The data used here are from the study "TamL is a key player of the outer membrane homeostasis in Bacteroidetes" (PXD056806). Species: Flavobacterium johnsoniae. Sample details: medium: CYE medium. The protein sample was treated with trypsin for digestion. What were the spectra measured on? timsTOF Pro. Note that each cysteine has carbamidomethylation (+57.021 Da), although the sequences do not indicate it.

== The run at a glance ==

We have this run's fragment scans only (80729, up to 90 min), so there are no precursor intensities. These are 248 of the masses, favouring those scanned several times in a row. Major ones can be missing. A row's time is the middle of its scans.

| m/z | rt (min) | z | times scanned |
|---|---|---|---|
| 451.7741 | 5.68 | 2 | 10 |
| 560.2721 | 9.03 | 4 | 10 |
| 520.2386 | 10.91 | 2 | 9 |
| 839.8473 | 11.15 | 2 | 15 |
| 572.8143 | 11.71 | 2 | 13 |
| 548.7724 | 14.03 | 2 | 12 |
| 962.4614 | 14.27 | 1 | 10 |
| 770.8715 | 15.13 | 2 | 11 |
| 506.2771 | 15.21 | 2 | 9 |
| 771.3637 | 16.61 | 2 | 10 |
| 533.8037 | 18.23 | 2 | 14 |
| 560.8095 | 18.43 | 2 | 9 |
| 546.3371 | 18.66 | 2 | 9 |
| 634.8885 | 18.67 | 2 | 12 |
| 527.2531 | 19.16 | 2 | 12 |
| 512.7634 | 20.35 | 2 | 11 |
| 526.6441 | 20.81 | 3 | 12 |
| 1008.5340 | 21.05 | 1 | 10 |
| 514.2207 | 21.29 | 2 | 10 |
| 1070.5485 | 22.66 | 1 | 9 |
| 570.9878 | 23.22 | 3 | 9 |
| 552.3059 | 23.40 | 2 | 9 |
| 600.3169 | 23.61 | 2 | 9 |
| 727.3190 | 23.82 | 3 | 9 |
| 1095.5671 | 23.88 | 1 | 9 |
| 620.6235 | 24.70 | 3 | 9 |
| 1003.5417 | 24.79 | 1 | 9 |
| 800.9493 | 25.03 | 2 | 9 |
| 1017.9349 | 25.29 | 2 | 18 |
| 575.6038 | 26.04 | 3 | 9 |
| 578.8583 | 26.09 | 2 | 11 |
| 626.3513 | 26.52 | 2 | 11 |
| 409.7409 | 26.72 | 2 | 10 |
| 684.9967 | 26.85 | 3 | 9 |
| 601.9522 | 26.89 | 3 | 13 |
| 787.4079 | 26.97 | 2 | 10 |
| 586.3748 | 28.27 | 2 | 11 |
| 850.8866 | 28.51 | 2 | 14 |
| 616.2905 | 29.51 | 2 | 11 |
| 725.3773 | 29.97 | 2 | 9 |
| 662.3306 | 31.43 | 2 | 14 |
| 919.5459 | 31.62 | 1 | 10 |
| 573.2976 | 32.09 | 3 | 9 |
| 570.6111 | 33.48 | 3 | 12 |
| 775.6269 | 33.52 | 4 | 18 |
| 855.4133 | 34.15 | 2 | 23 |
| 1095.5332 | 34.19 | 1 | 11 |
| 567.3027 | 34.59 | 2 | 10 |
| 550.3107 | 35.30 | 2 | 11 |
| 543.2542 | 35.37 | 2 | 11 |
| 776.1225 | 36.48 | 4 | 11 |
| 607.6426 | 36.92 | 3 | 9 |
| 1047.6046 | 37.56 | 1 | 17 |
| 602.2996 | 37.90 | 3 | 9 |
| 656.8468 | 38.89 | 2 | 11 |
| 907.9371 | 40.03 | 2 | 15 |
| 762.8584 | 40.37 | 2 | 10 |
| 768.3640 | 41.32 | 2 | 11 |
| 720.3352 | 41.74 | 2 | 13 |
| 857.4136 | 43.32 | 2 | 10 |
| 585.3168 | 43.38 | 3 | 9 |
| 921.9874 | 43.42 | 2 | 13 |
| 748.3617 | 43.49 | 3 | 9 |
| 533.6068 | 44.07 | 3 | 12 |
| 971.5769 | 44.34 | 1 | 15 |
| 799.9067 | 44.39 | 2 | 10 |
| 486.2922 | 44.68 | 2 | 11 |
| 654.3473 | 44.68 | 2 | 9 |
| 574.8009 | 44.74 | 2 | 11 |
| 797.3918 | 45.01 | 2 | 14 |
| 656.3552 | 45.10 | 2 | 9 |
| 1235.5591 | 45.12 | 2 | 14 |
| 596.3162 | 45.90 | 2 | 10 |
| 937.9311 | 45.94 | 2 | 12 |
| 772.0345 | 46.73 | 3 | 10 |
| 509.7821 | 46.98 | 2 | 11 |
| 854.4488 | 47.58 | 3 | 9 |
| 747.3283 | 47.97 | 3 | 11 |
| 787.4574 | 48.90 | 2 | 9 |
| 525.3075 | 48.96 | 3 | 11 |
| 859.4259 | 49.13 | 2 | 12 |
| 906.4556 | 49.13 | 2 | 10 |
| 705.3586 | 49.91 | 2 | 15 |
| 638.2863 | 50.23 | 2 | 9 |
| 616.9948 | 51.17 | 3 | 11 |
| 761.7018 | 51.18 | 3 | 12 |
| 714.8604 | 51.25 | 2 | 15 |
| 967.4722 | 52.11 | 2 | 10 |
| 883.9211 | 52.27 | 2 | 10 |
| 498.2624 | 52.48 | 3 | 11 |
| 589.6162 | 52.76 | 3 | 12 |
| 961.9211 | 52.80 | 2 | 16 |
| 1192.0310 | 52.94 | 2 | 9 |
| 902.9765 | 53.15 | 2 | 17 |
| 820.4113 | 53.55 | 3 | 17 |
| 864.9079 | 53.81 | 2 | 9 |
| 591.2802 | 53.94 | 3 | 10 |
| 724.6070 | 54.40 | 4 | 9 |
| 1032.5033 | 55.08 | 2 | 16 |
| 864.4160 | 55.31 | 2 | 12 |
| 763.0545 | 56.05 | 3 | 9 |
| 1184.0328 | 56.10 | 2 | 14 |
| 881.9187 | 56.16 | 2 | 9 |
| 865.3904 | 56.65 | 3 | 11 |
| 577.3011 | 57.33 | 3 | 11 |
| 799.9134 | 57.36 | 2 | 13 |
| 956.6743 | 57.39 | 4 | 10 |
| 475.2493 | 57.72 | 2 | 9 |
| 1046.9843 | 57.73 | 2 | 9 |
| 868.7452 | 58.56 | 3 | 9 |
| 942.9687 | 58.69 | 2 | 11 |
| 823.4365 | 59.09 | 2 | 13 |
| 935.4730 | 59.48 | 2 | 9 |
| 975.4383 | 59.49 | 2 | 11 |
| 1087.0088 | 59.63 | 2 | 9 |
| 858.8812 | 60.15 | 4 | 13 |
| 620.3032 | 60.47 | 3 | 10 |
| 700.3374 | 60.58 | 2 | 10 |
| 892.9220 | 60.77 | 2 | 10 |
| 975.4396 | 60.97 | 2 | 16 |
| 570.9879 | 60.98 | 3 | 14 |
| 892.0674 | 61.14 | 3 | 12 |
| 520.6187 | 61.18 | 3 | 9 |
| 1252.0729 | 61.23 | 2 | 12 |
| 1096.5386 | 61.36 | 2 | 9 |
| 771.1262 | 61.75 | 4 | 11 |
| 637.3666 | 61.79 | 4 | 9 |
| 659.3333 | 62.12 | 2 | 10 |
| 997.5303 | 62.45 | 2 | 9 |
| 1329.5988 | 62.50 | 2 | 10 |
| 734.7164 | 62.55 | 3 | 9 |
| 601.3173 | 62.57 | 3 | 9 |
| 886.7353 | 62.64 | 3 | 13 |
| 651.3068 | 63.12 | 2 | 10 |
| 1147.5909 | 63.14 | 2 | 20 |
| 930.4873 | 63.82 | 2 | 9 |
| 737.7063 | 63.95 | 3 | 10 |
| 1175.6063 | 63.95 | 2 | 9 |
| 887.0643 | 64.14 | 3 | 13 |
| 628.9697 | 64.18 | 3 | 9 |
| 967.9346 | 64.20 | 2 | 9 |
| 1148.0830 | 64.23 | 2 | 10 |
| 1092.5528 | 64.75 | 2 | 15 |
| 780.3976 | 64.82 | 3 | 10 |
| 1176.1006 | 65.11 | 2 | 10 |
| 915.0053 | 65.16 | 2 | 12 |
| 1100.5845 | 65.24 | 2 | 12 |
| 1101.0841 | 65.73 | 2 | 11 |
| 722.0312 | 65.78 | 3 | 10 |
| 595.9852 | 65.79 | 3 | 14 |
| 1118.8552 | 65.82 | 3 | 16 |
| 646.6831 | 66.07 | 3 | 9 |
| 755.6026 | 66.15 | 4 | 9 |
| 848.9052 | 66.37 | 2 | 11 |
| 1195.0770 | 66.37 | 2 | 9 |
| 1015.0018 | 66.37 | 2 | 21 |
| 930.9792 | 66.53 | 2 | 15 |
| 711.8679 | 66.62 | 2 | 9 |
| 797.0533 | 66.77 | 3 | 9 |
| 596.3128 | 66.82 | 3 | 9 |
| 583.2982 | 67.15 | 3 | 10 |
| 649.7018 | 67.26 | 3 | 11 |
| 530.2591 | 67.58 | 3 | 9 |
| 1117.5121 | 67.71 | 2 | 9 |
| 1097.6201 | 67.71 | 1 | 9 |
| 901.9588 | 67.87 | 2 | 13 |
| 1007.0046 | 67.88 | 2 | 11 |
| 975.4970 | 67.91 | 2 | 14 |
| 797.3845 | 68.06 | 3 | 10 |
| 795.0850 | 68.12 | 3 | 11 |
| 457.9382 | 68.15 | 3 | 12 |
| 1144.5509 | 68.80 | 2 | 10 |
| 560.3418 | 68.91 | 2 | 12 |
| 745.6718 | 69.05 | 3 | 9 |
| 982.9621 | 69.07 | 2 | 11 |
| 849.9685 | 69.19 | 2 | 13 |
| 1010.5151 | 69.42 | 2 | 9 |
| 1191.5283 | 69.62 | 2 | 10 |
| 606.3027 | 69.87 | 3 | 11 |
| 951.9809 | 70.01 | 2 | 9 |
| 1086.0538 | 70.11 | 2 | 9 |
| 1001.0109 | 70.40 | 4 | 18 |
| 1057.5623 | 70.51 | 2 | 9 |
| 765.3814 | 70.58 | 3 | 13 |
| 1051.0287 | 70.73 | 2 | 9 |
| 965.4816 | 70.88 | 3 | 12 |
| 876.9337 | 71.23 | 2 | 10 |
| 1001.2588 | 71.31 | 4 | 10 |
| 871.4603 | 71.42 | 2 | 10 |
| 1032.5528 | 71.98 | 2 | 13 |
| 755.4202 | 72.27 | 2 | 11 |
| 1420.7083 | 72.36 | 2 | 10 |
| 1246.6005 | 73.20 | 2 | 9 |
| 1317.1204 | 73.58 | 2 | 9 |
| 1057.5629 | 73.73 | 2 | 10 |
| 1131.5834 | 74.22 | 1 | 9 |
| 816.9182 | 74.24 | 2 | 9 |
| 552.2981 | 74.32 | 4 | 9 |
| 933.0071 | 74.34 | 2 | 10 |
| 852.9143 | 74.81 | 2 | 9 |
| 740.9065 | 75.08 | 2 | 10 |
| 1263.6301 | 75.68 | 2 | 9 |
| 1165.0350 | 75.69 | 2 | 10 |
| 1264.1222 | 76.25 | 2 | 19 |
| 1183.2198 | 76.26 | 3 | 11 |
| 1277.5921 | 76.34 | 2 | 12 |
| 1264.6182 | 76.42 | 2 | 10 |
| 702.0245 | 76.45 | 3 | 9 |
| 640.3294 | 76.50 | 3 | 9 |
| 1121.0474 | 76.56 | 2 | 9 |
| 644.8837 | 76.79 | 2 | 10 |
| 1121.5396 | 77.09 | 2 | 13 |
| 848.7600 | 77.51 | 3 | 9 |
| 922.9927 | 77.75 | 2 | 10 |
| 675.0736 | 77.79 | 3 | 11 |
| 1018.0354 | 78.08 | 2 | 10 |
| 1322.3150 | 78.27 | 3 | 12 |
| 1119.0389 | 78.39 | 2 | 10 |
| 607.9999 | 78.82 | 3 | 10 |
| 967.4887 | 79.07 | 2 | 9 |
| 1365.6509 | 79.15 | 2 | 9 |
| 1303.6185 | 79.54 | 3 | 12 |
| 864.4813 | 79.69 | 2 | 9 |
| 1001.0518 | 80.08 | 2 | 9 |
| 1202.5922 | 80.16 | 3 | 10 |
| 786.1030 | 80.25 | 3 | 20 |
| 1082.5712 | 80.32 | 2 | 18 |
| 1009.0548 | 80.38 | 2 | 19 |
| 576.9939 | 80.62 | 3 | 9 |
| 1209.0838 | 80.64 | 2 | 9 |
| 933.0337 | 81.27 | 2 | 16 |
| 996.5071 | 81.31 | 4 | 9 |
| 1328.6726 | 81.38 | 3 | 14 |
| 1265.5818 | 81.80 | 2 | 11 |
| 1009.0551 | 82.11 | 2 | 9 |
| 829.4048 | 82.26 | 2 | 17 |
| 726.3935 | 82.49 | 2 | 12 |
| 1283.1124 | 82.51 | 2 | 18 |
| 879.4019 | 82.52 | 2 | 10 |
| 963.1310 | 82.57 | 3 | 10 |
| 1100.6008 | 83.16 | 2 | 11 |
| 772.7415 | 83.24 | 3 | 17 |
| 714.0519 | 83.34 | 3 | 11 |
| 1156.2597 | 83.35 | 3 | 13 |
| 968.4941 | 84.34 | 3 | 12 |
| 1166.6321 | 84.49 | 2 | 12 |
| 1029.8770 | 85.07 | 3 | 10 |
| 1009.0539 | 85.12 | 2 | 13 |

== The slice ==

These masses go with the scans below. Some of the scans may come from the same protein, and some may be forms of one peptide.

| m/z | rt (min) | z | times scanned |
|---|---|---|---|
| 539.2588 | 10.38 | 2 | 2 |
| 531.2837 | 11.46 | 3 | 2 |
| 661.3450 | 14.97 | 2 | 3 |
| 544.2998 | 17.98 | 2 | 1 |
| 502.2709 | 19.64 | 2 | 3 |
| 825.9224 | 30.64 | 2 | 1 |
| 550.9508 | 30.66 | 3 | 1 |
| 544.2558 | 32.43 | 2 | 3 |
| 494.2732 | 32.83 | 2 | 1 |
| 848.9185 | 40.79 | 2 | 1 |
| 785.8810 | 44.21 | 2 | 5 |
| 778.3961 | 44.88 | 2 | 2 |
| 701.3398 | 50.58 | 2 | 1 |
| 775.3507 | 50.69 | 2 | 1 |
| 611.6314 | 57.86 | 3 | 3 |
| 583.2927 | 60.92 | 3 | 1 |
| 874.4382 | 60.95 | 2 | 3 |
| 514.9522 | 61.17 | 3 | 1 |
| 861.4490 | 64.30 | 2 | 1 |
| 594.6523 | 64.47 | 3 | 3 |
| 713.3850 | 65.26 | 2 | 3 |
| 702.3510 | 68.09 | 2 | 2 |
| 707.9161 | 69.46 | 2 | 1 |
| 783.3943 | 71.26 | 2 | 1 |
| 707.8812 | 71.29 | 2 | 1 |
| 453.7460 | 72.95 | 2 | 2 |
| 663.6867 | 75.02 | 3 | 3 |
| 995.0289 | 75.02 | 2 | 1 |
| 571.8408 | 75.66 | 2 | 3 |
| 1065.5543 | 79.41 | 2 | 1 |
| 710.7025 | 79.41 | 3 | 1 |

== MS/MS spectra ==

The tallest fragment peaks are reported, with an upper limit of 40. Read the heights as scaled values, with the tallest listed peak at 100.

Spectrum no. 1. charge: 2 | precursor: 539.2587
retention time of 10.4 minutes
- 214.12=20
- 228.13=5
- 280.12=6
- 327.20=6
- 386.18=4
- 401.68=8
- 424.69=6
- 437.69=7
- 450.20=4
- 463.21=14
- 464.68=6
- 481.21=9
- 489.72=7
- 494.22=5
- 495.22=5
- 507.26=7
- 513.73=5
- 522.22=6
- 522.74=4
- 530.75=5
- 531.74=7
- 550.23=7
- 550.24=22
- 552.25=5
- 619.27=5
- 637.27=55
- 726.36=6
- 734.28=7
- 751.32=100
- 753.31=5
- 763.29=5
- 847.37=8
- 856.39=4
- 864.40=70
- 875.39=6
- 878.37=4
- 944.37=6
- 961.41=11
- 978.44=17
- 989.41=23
Best hit: VNLNSSCQR, probability 99%
From: Glyceraldehyde-3-phosphate dehydrogenase (NADP+) (SAMN05444388_102438, A0A1M5J9N3)
Matched peaks: 214.12 -> b2, 327.20 -> b3, 463.21 -> y3, 481.21 -> y8-NH3 2+, 489.72 -> y8 2+, 530.75 -> prec-NH3 2+, 550.24 -> y4, 619.27 -> y5-H2O, 637.27 -> y5, 734.28 -> y6-NH3, 751.32 -> y6, 847.37 -> y7-NH3, 864.40 -> y7, 961.41 -> y8-NH3, 978.44 -> y8

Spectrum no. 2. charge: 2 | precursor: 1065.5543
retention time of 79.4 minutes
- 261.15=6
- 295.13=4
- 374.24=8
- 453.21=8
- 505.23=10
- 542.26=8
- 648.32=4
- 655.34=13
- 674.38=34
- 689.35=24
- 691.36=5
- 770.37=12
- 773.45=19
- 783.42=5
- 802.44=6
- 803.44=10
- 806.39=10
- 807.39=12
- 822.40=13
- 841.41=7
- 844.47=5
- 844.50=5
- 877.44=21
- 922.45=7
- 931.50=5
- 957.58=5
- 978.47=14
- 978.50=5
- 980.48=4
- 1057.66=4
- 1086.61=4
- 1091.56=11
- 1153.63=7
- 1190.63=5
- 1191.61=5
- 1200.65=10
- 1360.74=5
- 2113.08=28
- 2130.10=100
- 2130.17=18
Best hit: ENINALDAVVITAGTLESGDK, probability 99%
From: TonB-dependent receptor, plug (Fjoh_4916, A5FA54)
Matched peaks: 453.21 -> b4-H2O, 542.26 -> b5, 648.32 -> y6, 655.34 -> b6, 770.37 -> b7, 806.39 -> y8, 841.41 -> b8, 877.44 -> y9, 922.45 -> b9-H2O, 978.47 -> y10, 1091.56 -> y11, 1190.63 -> y12, 1360.74 -> y14, 2130.10 -> prec
Probably mixed in: EVFEIALQNEIAVTQAINK (2+, m/z 1065.57): 505.23 -> b4, 674.38 -> y6, 689.35 -> b6, 957.58 -> y9, 1086.61 -> y10

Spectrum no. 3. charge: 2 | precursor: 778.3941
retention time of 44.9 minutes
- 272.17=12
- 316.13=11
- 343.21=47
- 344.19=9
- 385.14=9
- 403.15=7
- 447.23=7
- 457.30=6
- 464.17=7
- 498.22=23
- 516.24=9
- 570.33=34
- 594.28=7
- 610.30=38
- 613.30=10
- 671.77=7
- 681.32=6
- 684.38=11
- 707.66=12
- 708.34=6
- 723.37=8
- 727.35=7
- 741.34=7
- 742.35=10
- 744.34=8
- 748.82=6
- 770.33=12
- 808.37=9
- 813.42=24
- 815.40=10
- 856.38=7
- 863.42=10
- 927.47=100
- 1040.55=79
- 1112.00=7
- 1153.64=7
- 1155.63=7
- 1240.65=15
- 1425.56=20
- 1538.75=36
Best hit: SNNSLLNENNIAPR, probability 99%
From: TonB-dependent receptor, plug (Fjoh_4916, A5FA54)
Matched peaks: 272.17 -> y2, 316.13 -> b3, 343.21 -> y3, 385.14 -> b4-H2O, 403.15 -> b4, 498.22 -> b5-H2O, 516.24 -> b5, 570.33 -> y5, 684.38 -> y6, 813.42 -> y7, 927.47 -> y8, 1040.55 -> y9, 1153.64 -> y10, 1240.65 -> y11

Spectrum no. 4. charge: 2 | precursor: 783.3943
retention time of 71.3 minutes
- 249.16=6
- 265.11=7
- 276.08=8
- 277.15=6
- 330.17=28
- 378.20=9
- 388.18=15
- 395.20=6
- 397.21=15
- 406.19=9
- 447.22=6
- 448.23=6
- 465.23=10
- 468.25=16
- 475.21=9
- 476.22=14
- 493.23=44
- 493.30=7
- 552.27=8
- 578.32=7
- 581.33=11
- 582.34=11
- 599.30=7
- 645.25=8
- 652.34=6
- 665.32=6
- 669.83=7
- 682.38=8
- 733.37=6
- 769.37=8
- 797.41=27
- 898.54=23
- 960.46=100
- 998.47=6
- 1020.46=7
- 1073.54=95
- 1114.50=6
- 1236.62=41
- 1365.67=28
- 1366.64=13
Best hit: TVEYIYDTIASYK, probability 99%
From: Glyceraldehyde-3-phosphate dehydrogenase (NADP+) (SAMN05444388_102438, A0A1M5J9N3)
Matched peaks: 277.15 -> internal YI, 330.17 -> b3, 397.21 -> y3, 465.23 -> a4, 468.25 -> y4, 475.21 -> b4-H2O, 493.23 -> b4, 581.33 -> y5, 682.38 -> y6, 769.37 -> b6, 797.41 -> y7, 960.46 -> y8, 1073.54 -> y9, 1236.62 -> y10, 1365.67 -> y11

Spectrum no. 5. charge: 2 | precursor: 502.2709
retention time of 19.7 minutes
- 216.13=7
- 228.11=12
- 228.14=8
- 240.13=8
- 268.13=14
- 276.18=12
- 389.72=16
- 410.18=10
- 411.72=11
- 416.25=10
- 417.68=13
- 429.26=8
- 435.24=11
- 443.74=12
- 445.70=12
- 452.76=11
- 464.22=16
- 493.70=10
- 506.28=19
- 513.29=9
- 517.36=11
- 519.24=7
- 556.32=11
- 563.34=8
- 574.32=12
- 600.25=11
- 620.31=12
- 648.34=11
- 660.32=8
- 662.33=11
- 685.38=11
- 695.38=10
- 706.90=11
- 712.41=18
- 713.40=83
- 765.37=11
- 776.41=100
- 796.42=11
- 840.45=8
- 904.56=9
Best hit: VQGVNAM[+15.9949]IR, probability 99%
From: Glyceraldehyde-3-phosphate dehydrogenase (NADP+) (SAMN05444388_102438, A0A1M5J9N3)
Matched peaks: 228.14 -> b2, 268.13 -> b3-NH3, 435.24 -> y3, 506.28 -> y4, 620.31 -> y5, 776.41 -> y7

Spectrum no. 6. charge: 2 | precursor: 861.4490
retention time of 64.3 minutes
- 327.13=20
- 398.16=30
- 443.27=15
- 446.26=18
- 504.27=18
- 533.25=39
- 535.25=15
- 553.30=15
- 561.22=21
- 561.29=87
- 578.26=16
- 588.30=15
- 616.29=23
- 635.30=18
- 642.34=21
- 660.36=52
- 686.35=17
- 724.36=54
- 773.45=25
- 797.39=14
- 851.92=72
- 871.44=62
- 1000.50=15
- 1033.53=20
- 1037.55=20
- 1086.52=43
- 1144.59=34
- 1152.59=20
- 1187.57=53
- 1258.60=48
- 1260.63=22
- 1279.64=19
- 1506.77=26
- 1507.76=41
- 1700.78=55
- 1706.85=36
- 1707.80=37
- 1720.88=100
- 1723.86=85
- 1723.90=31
Best hit: TLINQDTYLVN[+0.9840]GELK, probability 98%
From: Glyceraldehyde-3-phosphate dehydrogenase (NADP+) (SAMN05444388_102438, A0A1M5J9N3)
Matched peaks: 446.26 -> y4, 553.30 -> b5-NH3, 561.29 -> y5, 642.34 -> y6-H2O, 660.36 -> y6, 773.45 -> y7, 1037.55 -> y9, 1144.59 -> b10-NH3, 1152.59 -> y10, 1507.76 -> y13

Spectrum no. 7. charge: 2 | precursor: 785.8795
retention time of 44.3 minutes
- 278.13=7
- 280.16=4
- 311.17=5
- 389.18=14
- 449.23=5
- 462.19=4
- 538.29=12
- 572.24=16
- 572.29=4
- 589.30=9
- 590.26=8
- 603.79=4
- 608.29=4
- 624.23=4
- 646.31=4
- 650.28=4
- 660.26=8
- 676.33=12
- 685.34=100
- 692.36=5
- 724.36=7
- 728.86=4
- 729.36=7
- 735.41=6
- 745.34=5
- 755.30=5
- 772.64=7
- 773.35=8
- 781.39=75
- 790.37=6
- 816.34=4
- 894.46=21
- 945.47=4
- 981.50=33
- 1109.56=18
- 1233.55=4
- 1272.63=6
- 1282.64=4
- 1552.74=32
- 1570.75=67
Best hit: NSPYQSLGGETVYR, probability 99%
From: TonB-dependent receptor, plug (Fjoh_4916, A5FA54)
Matched peaks: 389.18 -> internal PYQ, 462.19 -> b4, 538.29 -> y4, 572.24 -> b5-H2O, 589.30 -> internal PYQSL, 590.26 -> b5, 660.26 -> b6-NH3, 676.33 -> y12-H2O 2+, 685.34 -> y12 2+, 724.36 -> y6, 728.86 -> y13 2+, 729.36 -> y13 2+ M+1, 773.35 -> b7-NH3, 781.39 -> y7, 790.37 -> b7, 894.46 -> y8, 981.50 -> y9, 1109.56 -> y10, 1272.63 -> y11, 1570.75 -> prec

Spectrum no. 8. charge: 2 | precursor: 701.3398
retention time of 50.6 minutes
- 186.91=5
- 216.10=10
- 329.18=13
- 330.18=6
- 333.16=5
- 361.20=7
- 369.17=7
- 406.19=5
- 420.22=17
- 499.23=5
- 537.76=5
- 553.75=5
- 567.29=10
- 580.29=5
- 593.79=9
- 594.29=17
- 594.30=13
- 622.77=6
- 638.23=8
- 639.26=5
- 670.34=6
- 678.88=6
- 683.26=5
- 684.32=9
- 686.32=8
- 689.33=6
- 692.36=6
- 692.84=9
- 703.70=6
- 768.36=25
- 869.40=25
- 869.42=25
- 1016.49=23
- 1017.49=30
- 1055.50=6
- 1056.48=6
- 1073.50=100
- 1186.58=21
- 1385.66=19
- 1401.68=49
Best hit: SQIGFTNSFSTGR, probability 99%
From: TonB-dependent receptor, plug (Fjoh_4916, A5FA54)
Matched peaks: 216.10 -> b2, 329.18 -> b3, 369.17 -> b4-NH3, 420.22 -> y4, 567.29 -> y5, 593.79 -> y11 2+, 692.84 -> prec-NH3 2+, 768.36 -> y7, 869.40 -> y8, 1016.49 -> y9, 1055.50 -> y10-H2O, 1056.48 -> y10-NH3, 1073.50 -> y10, 1186.58 -> y11, 1401.68 -> prec

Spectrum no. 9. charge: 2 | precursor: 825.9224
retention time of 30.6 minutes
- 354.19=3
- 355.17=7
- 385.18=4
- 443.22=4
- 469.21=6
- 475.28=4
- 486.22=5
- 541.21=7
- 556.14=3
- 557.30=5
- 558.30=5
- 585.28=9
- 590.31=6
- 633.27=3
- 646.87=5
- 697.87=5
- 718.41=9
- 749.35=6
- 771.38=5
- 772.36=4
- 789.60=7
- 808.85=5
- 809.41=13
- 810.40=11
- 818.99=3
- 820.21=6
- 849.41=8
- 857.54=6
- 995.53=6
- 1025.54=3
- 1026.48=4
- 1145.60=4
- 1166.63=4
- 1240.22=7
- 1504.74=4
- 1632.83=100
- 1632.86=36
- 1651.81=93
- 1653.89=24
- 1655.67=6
Best hit: QEIDVANYKDQTVK, probability 90%
From: TonB-dependent receptor, plug (Fjoh_4916, A5FA54)
Matched peaks: 475.28 -> y4, 486.22 -> b4, 585.28 -> b5, 590.31 -> y5, 718.41 -> y6, 995.53 -> y8, 1504.74 -> b13

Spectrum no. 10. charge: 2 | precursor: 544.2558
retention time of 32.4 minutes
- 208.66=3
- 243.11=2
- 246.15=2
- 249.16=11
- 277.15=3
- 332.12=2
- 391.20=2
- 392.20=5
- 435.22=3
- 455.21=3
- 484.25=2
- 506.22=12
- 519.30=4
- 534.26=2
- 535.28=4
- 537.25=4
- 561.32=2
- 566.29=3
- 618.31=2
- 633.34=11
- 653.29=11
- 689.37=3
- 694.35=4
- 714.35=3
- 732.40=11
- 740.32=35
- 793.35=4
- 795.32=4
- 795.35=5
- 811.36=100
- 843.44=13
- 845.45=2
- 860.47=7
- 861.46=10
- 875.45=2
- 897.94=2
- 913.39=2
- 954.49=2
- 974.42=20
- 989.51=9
Best hit: LYASFDSER, probability 99%
From: TonB-dependent receptor, plug (Fjoh_4916, A5FA54)
Matched peaks: 249.16 -> a2, 391.20 -> y3, 435.22 -> b4, 506.22 -> y4, 653.29 -> y5, 740.32 -> y6, 793.35 -> y7-H2O, 811.36 -> y7, 913.39 -> b8, 974.42 -> y8
Probably mixed in: VEQVNQLMK (2+, m/z 544.79): 519.30 -> y4, 633.34 -> y5, 732.40 -> y6, 860.47 -> y7, 989.51 -> y8

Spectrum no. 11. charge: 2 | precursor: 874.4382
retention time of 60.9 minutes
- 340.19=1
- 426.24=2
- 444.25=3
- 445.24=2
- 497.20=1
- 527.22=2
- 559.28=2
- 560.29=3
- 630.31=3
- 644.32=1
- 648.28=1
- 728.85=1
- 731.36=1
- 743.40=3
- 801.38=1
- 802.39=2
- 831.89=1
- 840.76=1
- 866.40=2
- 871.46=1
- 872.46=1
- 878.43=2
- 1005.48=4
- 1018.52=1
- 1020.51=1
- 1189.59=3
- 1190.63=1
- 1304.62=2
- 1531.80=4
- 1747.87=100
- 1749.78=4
Best hit: SEKVDALQFGNPWEK, probability 99%
From: Glyceraldehyde-3-phosphate dehydrogenase (NADP+) (SAMN05444388_102438, A0A1M5J9N3)
Matched peaks: 426.24 -> b4-H2O, 444.25 -> b4, 559.28 -> b5, 630.31 -> b6, 743.40 -> b7, 801.38 -> b14 2+, 871.46 -> b8, 1005.48 -> y8, 1018.52 -> b9, 1189.59 -> b11, 1304.62 -> y11, 1531.80 -> y13, 1747.87 -> prec

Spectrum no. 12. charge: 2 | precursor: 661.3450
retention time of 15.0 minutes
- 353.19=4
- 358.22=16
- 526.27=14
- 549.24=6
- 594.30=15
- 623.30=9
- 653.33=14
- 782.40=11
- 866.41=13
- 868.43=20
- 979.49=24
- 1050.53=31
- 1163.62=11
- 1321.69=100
Best hit: SAIALQDQHPNK, probability 90%
From: Glyceraldehyde-3-phosphate dehydrogenase (NADP+) (SAMN05444388_102438, A0A1M5J9N3)
Matched peaks: 866.41 -> y7, 979.49 -> y8, 1050.53 -> y9, 1163.62 -> y10, 1321.69 -> prec

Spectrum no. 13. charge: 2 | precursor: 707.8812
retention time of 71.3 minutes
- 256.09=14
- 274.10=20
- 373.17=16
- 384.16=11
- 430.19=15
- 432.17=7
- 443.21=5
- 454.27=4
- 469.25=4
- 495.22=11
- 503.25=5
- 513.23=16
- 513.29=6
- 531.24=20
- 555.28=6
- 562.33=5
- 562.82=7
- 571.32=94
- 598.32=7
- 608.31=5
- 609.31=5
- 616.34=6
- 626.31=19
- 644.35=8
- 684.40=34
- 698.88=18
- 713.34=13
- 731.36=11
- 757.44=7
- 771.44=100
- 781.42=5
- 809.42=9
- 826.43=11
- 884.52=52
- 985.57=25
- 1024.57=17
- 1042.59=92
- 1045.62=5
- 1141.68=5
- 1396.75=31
Best hit: DSAVGTLSIPDALR, probability 99%
From: Glyceraldehyde-3-phosphate dehydrogenase (NADP+) (SAMN05444388_102438, A0A1M5J9N3)
Matched peaks: 256.09 -> b3-H2O, 274.10 -> b3, 373.17 -> b4, 430.19 -> b5, 503.25 -> a6, 513.23 -> b6-H2O, 531.24 -> b6, 562.33 -> y11-H2O 2+, 562.82 -> y11-NH3 2+, 571.32 -> y5, 626.31 -> b7-H2O, 684.40 -> y6, 698.88 -> prec-H2O 2+, 713.34 -> b8-H2O, 731.36 -> b8, 771.44 -> y7, 826.43 -> b9-H2O, 884.52 -> y8, 985.57 -> y9, 1024.57 -> y10-H2O, 1042.59 -> y10

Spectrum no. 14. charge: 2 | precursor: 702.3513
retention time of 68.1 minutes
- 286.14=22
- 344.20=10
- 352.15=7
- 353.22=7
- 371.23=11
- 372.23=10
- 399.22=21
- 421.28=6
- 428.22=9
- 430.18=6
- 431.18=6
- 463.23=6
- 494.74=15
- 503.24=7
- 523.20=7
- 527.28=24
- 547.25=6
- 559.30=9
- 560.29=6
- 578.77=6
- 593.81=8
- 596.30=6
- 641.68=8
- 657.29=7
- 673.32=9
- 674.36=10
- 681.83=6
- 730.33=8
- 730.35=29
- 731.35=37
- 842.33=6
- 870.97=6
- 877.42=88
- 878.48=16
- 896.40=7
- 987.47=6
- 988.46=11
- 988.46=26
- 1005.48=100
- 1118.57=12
Against scan 11, the neutral mass is about 344.17 Da lighter. Shared peaks include that scan's y8. Moved by the same mass: scan 11's b6 to 286.14 (b3 here), b7 to 399.22 (b4 here), b8 to 527.28 (b5 here), b9 to 674.36 (b6 here).
Best hit: VDALQFGNPWEK, probability 90%
From: Glyceraldehyde-3-phosphate dehydrogenase (NADP+) (SAMN05444388_102438, A0A1M5J9N3)
Matched peaks: 286.14 -> b3, 399.22 -> b4, 503.24 -> y8 2+, 527.28 -> b5, 673.32 -> y5, 674.36 -> b6, 730.35 -> y6, 877.42 -> y7, 987.47 -> y8-H2O, 988.46 -> y8-NH3, 1005.48 -> y8, 1118.57 -> y9

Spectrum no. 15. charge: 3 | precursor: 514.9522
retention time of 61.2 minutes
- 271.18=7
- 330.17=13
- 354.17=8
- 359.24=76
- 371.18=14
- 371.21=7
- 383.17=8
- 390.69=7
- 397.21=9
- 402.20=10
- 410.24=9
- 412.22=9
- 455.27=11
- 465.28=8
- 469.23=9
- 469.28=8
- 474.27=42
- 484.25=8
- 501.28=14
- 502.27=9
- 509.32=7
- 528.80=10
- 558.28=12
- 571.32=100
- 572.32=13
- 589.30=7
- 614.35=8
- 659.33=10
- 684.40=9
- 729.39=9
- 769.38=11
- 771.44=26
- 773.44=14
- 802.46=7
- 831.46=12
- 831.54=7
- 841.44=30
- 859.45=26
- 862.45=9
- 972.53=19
Compared with scan 13, the neutral mass is about 128.09 Da heavier. Recurring here: that scan's y5, y6 and y7. Shifted by that mass: scan 13's b5 to 558.28 (b6 here), b6 to 659.33 (b7 here), b8 to 859.45 (b9 here).
Best hit: KDSAVGTLSIPDALR, probability 99%
From: Glyceraldehyde-3-phosphate dehydrogenase (NADP+) (SAMN05444388_102438, A0A1M5J9N3)
Matched peaks: 271.18 -> y2-NH3, 330.17 -> b7 2+, 359.24 -> y3, 397.21 -> internal IPDA, 402.20 -> b4, 474.27 -> y4, 501.28 -> b5, 558.28 -> b6, 571.32 -> y5, 659.33 -> b7, 684.40 -> y6, 771.44 -> y7, 831.46 -> a9, 841.44 -> b9-H2O, 859.45 -> b9, 972.53 -> b10

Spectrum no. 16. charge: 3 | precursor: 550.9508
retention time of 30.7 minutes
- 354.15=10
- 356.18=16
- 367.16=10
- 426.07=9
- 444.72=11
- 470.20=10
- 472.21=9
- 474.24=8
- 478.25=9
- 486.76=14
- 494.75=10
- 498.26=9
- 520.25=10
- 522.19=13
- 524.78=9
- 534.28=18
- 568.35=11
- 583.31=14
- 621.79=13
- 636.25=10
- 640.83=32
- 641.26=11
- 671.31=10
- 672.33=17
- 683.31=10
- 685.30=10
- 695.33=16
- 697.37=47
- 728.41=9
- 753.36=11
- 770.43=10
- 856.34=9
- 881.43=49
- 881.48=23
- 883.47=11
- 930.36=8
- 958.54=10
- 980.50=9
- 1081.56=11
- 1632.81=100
Best hit: QEIDVANYKDQTVK, probability 90%
From: TonB-dependent receptor, plug (Fjoh_4916, A5FA54)
Matched peaks: 498.26 -> y8 2+, 524.78 -> y9-H2O 2+, 583.31 -> y10 2+, 640.83 -> y11 2+, 697.37 -> y12 2+, 881.48 -> y7

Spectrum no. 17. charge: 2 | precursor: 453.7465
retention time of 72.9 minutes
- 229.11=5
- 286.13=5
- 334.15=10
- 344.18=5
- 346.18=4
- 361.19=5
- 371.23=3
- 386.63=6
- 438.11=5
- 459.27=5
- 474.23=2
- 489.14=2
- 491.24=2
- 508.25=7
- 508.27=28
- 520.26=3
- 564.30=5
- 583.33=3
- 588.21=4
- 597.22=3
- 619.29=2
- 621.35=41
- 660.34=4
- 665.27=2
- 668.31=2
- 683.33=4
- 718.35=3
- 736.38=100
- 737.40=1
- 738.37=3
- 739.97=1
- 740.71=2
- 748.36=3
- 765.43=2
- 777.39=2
Best hit: GLDIFWR, probability 99%
From: TonB-dependent receptor, plug (Fjoh_4916, A5FA54)
Matched peaks: 286.13 -> b3, 344.18 -> y2-NH3, 361.19 -> y2, 491.24 -> y3-NH3, 508.27 -> y3, 621.35 -> y4, 718.35 -> y5-H2O, 736.38 -> y5

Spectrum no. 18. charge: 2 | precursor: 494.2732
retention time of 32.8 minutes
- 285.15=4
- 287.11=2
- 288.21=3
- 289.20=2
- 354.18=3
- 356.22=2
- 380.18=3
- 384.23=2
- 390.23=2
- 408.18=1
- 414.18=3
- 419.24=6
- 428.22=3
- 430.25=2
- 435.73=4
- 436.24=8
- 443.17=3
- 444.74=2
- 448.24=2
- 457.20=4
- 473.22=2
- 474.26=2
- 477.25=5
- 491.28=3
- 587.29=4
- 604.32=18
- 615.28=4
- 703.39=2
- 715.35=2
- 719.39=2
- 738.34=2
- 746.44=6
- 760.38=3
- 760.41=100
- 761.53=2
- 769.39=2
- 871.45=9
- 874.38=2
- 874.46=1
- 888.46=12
Against scan 5, this peptide measures about 16.00 Da lighter. Moved by the same mass: scan 5's y3 to 419.24, y5 to 604.32, y7 to 760.41.
Best hit: VQGVNAMIR, probability 99%
From: Glyceraldehyde-3-phosphate dehydrogenase (NADP+) (SAMN05444388_102438, A0A1M5J9N3)
Matched peaks: 285.15 -> b3, 288.21 -> y2, 384.23 -> b4, 419.24 -> y3, 444.74 -> y8 2+, 587.29 -> y5-NH3, 604.32 -> y5, 703.39 -> y6, 760.41 -> y7, 871.45 -> y8-NH3, 888.46 -> y8

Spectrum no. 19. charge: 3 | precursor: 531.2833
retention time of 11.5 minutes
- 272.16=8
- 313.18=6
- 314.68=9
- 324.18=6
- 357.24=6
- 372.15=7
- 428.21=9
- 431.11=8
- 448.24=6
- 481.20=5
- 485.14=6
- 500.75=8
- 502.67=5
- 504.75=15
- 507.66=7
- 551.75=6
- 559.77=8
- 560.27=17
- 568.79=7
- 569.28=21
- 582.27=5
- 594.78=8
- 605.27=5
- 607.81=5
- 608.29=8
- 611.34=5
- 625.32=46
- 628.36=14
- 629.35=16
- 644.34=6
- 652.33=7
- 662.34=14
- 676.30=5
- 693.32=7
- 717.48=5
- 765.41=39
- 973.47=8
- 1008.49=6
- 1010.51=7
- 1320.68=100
Best hit: SAIALQDQHPNKNR, probability 90%
From: Glyceraldehyde-3-phosphate dehydrogenase (NADP+) (SAMN05444388_102438, A0A1M5J9N3)
Matched peaks: 272.16 -> b3, 314.68 -> y5 2+, 372.15 -> internal QDQ, 428.21 -> internal ALQD, 504.75 -> y8 2+, 559.77 -> y9-H2O 2+, 560.27 -> y9-NH3 2+, 568.79 -> y9 2+, 611.34 -> y5-NH3, 625.32 -> y10 2+, 628.36 -> y5, 652.33 -> y11-NH3 2+, 765.41 -> y6, 1008.49 -> y8, 1320.68 -> y11

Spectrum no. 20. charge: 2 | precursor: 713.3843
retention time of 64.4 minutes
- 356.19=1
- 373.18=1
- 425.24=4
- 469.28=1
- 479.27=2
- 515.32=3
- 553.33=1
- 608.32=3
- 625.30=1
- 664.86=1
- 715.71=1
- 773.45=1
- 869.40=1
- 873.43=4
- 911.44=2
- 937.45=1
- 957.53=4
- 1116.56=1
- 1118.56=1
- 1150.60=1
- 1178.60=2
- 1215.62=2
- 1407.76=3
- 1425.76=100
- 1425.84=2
Best hit: PLVDKEDNPGLTK, probability 99%
From: Phosphatidylcholine 1-acylhydrolase (SAMN05444388_10277, A0A1M5IGF8)
Matched peaks: 425.24 -> b4, 515.32 -> y5, 553.33 -> b5, 608.32 -> y11 2+, 664.86 -> y12 2+, 873.43 -> y8, 911.44 -> b8, 1116.56 -> y10, 1178.60 -> b11, 1215.62 -> y11, 1425.76 -> prec

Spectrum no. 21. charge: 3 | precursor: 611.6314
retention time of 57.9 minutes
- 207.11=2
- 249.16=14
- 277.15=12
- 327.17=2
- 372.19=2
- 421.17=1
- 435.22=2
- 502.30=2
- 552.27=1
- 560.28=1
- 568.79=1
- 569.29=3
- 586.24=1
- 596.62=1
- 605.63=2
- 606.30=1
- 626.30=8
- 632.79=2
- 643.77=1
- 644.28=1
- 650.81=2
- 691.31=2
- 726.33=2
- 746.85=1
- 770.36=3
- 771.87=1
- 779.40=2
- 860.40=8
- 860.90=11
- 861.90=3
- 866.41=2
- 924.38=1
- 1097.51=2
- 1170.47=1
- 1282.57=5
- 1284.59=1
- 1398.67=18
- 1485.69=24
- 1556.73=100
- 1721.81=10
Compared with scan 10, the neutral mass is about 745.38 Da heavier. Shared peaks include scan 10's b4. Shifted by that mass: scan 10's y5 to 1398.67 (y11 here), y6 to 1485.69 (y12 here), y7 to 1556.73 (y13 here).
Best hit: LYASFDSERFDLNQK, probability 99%
From: TonB-dependent receptor, plug (Fjoh_4916, A5FA54)
Matched peaks: 249.16 -> a2, 277.15 -> b2, 372.19 -> y3-NH3, 435.22 -> b4, 502.30 -> y4, 560.28 -> y9-NH3 2+, 568.79 -> y9 2+, 605.63 -> prec-H2O 3+, 626.30 -> y10 2+, 691.31 -> y11-NH3 2+, 770.36 -> y13-NH3 2+, 860.40 -> y14 2+, 860.90 -> y14 2+ M+1, 1398.67 -> y11, 1485.69 -> y12, 1556.73 -> y13

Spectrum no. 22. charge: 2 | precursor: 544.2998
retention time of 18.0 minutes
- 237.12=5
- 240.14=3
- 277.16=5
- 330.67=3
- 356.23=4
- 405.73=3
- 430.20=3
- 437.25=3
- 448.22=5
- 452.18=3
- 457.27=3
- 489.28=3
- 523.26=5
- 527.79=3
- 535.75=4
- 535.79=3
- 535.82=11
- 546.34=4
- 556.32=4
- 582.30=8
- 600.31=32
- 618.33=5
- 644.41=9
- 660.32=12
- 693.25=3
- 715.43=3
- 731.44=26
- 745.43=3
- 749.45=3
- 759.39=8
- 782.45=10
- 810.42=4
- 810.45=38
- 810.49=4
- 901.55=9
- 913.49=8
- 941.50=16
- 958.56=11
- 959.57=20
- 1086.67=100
Best hit: GREVASPIMK, probability 90%
From: Glyceraldehyde-3-phosphate dehydrogenase (NADP+) (SAMN05444388_102438, A0A1M5J9N3)
Matched peaks: 405.73 -> b8 2+, 535.79 -> prec-NH3 2+, 582.30 -> b6-H2O, 600.31 -> b6, 745.43 -> y7, 782.45 -> a8, 810.45 -> b8, 913.49 -> a9, 941.50 -> b9

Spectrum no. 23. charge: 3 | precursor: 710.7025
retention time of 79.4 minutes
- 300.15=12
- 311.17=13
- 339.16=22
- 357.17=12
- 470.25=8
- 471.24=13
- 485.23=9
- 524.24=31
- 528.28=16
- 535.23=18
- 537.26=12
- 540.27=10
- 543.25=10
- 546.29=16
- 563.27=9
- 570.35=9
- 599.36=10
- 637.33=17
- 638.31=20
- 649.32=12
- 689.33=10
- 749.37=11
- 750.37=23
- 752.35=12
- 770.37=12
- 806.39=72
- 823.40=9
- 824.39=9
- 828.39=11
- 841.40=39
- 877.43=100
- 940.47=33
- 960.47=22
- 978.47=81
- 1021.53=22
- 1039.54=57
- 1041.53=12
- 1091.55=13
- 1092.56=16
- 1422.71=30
Same neutral mass as scan 2, at another charge and at about the same time. Shared peaks include scan 2's b7, b8, y8, y9, y10 and y11.
Best hit: ENINALDAVVITAGTLESGDK, probability 99%
From: TonB-dependent receptor, plug (Fjoh_4916, A5FA54)
Matched peaks: 300.15 -> internal ALD, 339.16 -> b3-H2O, 357.17 -> b3, 524.24 -> b5-H2O, 535.23 -> y5, 546.29 -> y11 2+, 637.33 -> b6-H2O, 638.31 -> b6-NH3, 749.37 -> y7, 752.35 -> b7-H2O, 770.37 -> b7, 806.39 -> y8, 823.40 -> b8-H2O, 824.39 -> b8-NH3, 841.40 -> b8, 877.43 -> y9, 940.47 -> b9, 960.47 -> y10-H2O, 978.47 -> y10, 1021.53 -> b10-H2O, 1039.54 -> b10, 1091.55 -> y11, 1092.56 -> y11 M+1

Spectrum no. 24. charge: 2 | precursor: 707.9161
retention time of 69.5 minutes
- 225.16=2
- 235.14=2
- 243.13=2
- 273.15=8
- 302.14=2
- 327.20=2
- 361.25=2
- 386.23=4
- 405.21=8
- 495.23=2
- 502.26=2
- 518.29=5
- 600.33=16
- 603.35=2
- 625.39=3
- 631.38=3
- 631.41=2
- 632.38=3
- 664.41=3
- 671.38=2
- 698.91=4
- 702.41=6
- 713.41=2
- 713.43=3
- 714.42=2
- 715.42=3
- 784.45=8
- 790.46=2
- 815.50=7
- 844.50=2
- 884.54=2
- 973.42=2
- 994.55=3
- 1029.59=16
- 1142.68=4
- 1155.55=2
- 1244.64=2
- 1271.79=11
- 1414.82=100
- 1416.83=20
Best hit: SGKIDVLALIGNSK, probability 99%
From: Glyceraldehyde-3-phosphate dehydrogenase (NADP+) (SAMN05444388_102438, A0A1M5J9N3)
Matched peaks: 273.15 -> b3, 405.21 -> y4, 518.29 -> y5, 600.33 -> b6, 631.38 -> y6, 664.41 -> y13 2+, 698.91 -> prec-H2O 2+, 702.41 -> y7, 713.41 -> b7, 784.45 -> b8, 815.50 -> y8, 1029.59 -> y10, 1142.68 -> y11, 1414.82 -> prec

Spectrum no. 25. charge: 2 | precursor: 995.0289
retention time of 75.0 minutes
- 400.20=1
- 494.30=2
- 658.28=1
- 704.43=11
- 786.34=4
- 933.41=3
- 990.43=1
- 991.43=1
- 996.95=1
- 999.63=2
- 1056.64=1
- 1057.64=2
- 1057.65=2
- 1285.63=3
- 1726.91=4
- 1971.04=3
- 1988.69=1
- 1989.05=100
Best hit: VYHEEQFGPVVPIISFK, probability 99%
From: Glyceraldehyde-3-phosphate dehydrogenase (NADP+) (SAMN05444388_102438, A0A1M5J9N3)
Matched peaks: 400.20 -> b3, 494.30 -> y4, 658.28 -> b5, 704.43 -> y6, 786.34 -> b6, 933.41 -> b7, 990.43 -> b8, 991.43 -> b8 M+1, 999.63 -> y9, 1056.64 -> y10, 1285.63 -> b11, 1726.91 -> y15, 1989.05 -> prec

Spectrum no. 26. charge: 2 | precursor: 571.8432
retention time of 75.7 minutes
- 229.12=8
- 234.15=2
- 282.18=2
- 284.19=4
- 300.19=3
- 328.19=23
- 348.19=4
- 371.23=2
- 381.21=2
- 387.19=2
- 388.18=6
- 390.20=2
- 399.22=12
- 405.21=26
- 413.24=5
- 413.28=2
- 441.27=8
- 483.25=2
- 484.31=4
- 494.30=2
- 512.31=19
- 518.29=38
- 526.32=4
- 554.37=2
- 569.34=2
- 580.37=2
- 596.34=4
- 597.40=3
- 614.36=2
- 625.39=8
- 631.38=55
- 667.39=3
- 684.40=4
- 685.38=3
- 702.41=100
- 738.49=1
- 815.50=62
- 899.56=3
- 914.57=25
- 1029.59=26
Relative to scan 24, the neutral mass is about 272.15 Da lighter. The peaks in common include scan 24's y4, y5, y6, y7, y8 and y10. Shifted by that mass: that scan's b6 to 328.19 (b3 here), b7 to 441.27 (b4 here), b8 to 512.31 (b5 here).
Best hit: IDVLALIGNSK, probability 99%
From: Glyceraldehyde-3-phosphate dehydrogenase (NADP+) (SAMN05444388_102438, A0A1M5J9N3)
Matched peaks: 229.12 -> b2, 234.15 -> y2, 300.19 -> a3, 328.19 -> b3, 348.19 -> y3, 388.18 -> y4-NH3, 399.22 -> internal DVLA, 405.21 -> y4, 413.28 -> a4, 441.27 -> b4, 484.31 -> a5, 494.30 -> b5-H2O, 512.31 -> b5, 518.29 -> y5, 597.40 -> a6, 614.36 -> y6-NH3, 625.39 -> b6, 631.38 -> y6, 684.40 -> y7-H2O, 685.38 -> y7-NH3, 702.41 -> y7, 738.49 -> b7, 815.50 -> y8, 914.57 -> y9, 1029.59 -> y10

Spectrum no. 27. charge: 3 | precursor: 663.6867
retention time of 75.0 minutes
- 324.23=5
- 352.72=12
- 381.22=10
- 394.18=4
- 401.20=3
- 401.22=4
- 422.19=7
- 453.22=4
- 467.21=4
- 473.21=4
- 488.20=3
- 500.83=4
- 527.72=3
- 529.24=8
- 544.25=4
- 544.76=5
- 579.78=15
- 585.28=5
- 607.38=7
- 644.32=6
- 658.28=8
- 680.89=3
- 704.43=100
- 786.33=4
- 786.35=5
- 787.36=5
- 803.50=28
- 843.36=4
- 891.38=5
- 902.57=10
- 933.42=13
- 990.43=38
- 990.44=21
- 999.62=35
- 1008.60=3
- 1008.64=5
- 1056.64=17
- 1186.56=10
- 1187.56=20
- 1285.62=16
The same neutral mass as scan 25, at another charge and at about the same time. Shared peaks include that scan's b5, b6, b7, b8, b11, y6, y9 and y10.
Best hit: VYHEEQFGPVVPIISFK, probability 99%
From: Glyceraldehyde-3-phosphate dehydrogenase (NADP+) (SAMN05444388_102438, A0A1M5J9N3)
Matched peaks: 324.23 -> internal PII, 352.72 -> y6 2+, 381.22 -> y3, 401.22 -> internal FGPV, 467.21 -> b7 2+, 529.24 -> b4, 544.25 -> b9 2+, 607.38 -> y5, 658.28 -> b5, 704.43 -> y6, 786.35 -> b6, 803.50 -> y7, 902.57 -> y8, 933.42 -> b7, 990.43 -> b8, 999.62 -> y9, 1056.64 -> y10, 1186.56 -> b10, 1285.62 -> b11

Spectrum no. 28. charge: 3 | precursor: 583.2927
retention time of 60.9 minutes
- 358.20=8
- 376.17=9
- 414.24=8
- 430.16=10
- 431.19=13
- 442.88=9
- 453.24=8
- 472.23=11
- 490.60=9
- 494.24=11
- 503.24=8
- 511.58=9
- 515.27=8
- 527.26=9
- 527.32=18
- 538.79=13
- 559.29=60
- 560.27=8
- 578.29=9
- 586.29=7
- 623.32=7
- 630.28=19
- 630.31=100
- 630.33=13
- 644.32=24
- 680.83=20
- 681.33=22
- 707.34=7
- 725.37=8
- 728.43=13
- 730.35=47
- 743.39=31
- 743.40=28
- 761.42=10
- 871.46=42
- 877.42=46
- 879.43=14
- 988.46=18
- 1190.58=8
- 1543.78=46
Same neutral mass as scan 11, in a different charge state and at about the same time. The peaks in common include scan 11's b6, b7 and b8.
Best hit: SEKVDALQFGNPWEK, probability 90%
From: Glyceraldehyde-3-phosphate dehydrogenase (NADP+) (SAMN05444388_102438, A0A1M5J9N3)
Matched peaks: 494.24 -> y8-H2O 2+, 503.24 -> y8 2+, 559.29 -> y4, 586.29 -> b11-H2O 2+, 630.31 -> b6, 730.35 -> y6, 743.39 -> b7, 871.46 -> b8, 877.42 -> y7, 988.46 -> y8-NH3

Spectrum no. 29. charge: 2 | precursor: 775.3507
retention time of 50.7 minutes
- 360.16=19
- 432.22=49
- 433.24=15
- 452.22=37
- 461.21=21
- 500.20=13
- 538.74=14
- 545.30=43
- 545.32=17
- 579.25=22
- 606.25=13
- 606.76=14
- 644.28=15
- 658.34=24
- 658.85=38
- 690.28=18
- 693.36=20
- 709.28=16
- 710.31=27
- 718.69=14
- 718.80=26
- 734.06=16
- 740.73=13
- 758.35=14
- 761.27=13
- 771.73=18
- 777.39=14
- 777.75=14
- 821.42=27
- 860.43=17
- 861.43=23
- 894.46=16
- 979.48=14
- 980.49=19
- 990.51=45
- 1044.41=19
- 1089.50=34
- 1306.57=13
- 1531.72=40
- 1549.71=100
Best hit: IMDTNDEWIQER, probability 99%
From: Beta-ketoacyl-[acyl-carrier-protein] synthase III (fabH, A0A1M5KWA8)
Matched peaks: 360.16 -> b3, 432.22 -> y3, 461.21 -> b4, 545.30 -> y4, 644.28 -> y10-H2O 2+, 690.28 -> b6, 718.80 -> y11 2+, 860.43 -> y6, 1089.50 -> y8
Probably mixed in: NQNCNELGNISVSAQGGTAPYK (3+, m/z 774.70): 693.36 -> y7, 821.42 -> y8, 979.48 -> y10, 1044.41 -> b9

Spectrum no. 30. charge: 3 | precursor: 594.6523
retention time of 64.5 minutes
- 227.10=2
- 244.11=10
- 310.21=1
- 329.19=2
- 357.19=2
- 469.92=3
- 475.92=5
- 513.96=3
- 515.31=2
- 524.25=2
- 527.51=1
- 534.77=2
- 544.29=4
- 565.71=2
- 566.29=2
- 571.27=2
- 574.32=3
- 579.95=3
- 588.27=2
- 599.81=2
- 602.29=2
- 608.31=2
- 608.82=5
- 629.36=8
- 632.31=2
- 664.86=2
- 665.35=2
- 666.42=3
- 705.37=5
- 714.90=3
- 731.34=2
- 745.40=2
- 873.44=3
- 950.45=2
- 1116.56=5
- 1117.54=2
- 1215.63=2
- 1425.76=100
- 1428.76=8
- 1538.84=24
Compared with scan 20, the neutral mass is about 356.18 Da heavier. The peaks in common include scan 20's y5, y8, y10, y11, y11 2+ and y12 2+.
Best hit: GWIPLVDKEDNPGLTK, probability 99%
From: Phosphatidylcholine 1-acylhydrolase (SAMN05444388_10277, A0A1M5IGF8)
Matched peaks: 244.11 -> b2, 310.21 -> internal PLV, 357.19 -> b3, 475.92 -> y13 3+, 515.31 -> y5, 599.81 -> y11-NH3 2+, 608.31 -> y11 2+, 629.36 -> y6, 664.86 -> y12 2+, 873.44 -> y8, 1116.56 -> y10, 1215.63 -> y11, 1425.76 -> y13, 1538.84 -> y14

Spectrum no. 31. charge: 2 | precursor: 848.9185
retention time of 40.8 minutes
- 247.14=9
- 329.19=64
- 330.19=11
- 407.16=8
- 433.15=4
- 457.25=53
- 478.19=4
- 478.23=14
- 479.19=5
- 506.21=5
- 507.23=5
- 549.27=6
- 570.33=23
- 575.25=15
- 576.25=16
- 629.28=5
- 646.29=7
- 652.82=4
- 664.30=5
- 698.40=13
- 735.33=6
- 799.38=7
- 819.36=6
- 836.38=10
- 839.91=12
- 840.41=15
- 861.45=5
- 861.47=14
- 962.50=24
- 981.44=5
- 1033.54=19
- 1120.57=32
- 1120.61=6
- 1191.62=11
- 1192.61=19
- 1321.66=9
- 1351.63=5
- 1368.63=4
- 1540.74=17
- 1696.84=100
Best hit: VGYGEASATYQIQPGR, probability 99%
From: Phosphatidylcholine 1-acylhydrolase (SAMN05444388_10277, A0A1M5IGF8)
Matched peaks: 329.19 -> y3, 407.16 -> internal GYGE, 457.25 -> y4, 478.23 -> a5, 506.21 -> b5, 570.33 -> y5, 646.29 -> b7-H2O, 664.30 -> b7, 698.40 -> y6, 735.33 -> b8, 799.38 -> y15 2+, 836.38 -> b9, 839.91 -> prec-H2O 2+, 840.41 -> prec-NH3 2+, 861.45 -> y7, 962.50 -> y8, 981.44 -> b10-H2O, 1033.54 -> y9, 1120.57 -> y10, 1191.62 -> y11, 1351.63 -> b13-NH3, 1368.63 -> b13, 1540.74 -> y14

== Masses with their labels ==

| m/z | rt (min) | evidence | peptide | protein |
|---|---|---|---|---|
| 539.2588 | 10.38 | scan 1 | VNLNSSCQR | Glyceraldehyde-3-phosphate dehydrogenase (NADP+) (A0A1M5J9N3) |
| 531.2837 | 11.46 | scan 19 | SAIALQDQHPNKNR | Glyceraldehyde-3-phosphate dehydrogenase (NADP+) (A0A1M5J9N3) |
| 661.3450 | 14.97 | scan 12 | SAIALQDQHPNK | Glyceraldehyde-3-phosphate dehydrogenase (NADP+) (A0A1M5J9N3) |
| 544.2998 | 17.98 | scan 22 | GREVASPIMK | Glyceraldehyde-3-phosphate dehydrogenase (NADP+) (A0A1M5J9N3) |
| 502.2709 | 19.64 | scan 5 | VQGVNAM[+15.9949]IR | Glyceraldehyde-3-phosphate dehydrogenase (NADP+) (A0A1M5J9N3) |
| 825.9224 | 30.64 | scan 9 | QEIDVANYKDQTVK | TonB-dependent receptor, plug (A5FA54) |
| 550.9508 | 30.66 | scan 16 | QEIDVANYKDQTVK | TonB-dependent receptor, plug (A5FA54) |
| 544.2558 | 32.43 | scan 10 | LYASFDSER | TonB-dependent receptor, plug (A5FA54) |
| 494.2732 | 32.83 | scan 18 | VQGVNAMIR | Glyceraldehyde-3-phosphate dehydrogenase (NADP+) (A0A1M5J9N3) |
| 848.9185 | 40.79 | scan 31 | VGYGEASATYQIQPGR | Phosphatidylcholine 1-acylhydrolase (A0A1M5IGF8) |
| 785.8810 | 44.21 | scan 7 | NSPYQSLGGETVYR | TonB-dependent receptor, plug (A5FA54) |
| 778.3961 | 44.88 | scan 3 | SNNSLLNENNIAPR | TonB-dependent receptor, plug (A5FA54) |
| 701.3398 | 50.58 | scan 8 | SQIGFTNSFSTGR | TonB-dependent receptor, plug (A5FA54) |
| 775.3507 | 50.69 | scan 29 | IMDTNDEWIQER | fabH |
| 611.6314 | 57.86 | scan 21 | LYASFDSERFDLNQK | TonB-dependent receptor, plug (A5FA54) |
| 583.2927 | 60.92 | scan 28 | SEKVDALQFGNPWEK | Glyceraldehyde-3-phosphate dehydrogenase (NADP+) (A0A1M5J9N3) |
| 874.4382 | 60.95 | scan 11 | SEKVDALQFGNPWEK | Glyceraldehyde-3-phosphate dehydrogenase (NADP+) (A0A1M5J9N3) |
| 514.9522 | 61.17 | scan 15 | KDSAVGTLSIPDALR | Glyceraldehyde-3-phosphate dehydrogenase (NADP+) (A0A1M5J9N3) |
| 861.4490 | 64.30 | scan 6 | TLINQDTYLVN[+0.9840]GELK | Glyceraldehyde-3-phosphate dehydrogenase (NADP+) (A0A1M5J9N3) |
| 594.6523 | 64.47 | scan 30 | GWIPLVDKEDNPGLTK | Phosphatidylcholine 1-acylhydrolase (A0A1M5IGF8) |
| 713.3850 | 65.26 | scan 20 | PLVDKEDNPGLTK | Phosphatidylcholine 1-acylhydrolase (A0A1M5IGF8) |
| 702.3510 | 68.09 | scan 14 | VDALQFGNPWEK | Glyceraldehyde-3-phosphate dehydrogenase (NADP+) (A0A1M5J9N3) |
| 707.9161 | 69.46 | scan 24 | SGKIDVLALIGNSK | Glyceraldehyde-3-phosphate dehydrogenase (NADP+) (A0A1M5J9N3) |
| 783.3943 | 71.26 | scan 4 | TVEYIYDTIASYK | Glyceraldehyde-3-phosphate dehydrogenase (NADP+) (A0A1M5J9N3) |
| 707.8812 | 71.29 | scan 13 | DSAVGTLSIPDALR | Glyceraldehyde-3-phosphate dehydrogenase (NADP+) (A0A1M5J9N3) |
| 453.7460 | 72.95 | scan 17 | GLDIFWR | TonB-dependent receptor, plug (A5FA54) |
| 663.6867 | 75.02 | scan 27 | VYHEEQFGPVVPIISFK | Glyceraldehyde-3-phosphate dehydrogenase (NADP+) (A0A1M5J9N3) |
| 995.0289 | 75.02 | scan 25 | VYHEEQFGPVVPIISFK | Glyceraldehyde-3-phosphate dehydrogenase (NADP+) (A0A1M5J9N3) |
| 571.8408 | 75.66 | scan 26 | IDVLALIGNSK | Glyceraldehyde-3-phosphate dehydrogenase (NADP+) (A0A1M5J9N3) |
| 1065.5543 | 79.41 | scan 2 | ENINALDAVVITAGTLESGDK | TonB-dependent receptor, plug (A5FA54) |
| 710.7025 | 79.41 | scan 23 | ENINALDAVVITAGTLESGDK | TonB-dependent receptor, plug (A5FA54) |

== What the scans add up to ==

- Scans 1, 4, 5, 6, 11, 12, 13, 14, 15, 18, 19, 22, 24, 25, 26, 27 and 28: 14 peptides of Glyceraldehyde-3-phosphate dehydrogenase (NADP+) (SAMN05444388_102438, A0A1M5J9N3). These scans cover residues 12-26, 127-139, 151-159, 228-265, 326-340, 397-413, 455-463 and 474-488 of its 526 residues.
- Scans 2, 3, 7, 8, 9, 10, 16, 17, 21 and 23: 8 peptides of TonB-dependent receptor, plug (Fjoh_4916, A5FA54). These scans cover residues 80-93, 96-116, 277-290, 300-314, 445-458, 552-558 and 611-623 of its 719 residues.
- Scans 20, 30 and 31: 3 peptides of Phosphatidylcholine 1-acylhydrolase (SAMN05444388_10277, A0A1M5IGF8). These scans cover residues 170-185 and 187-202 of its 273 residues.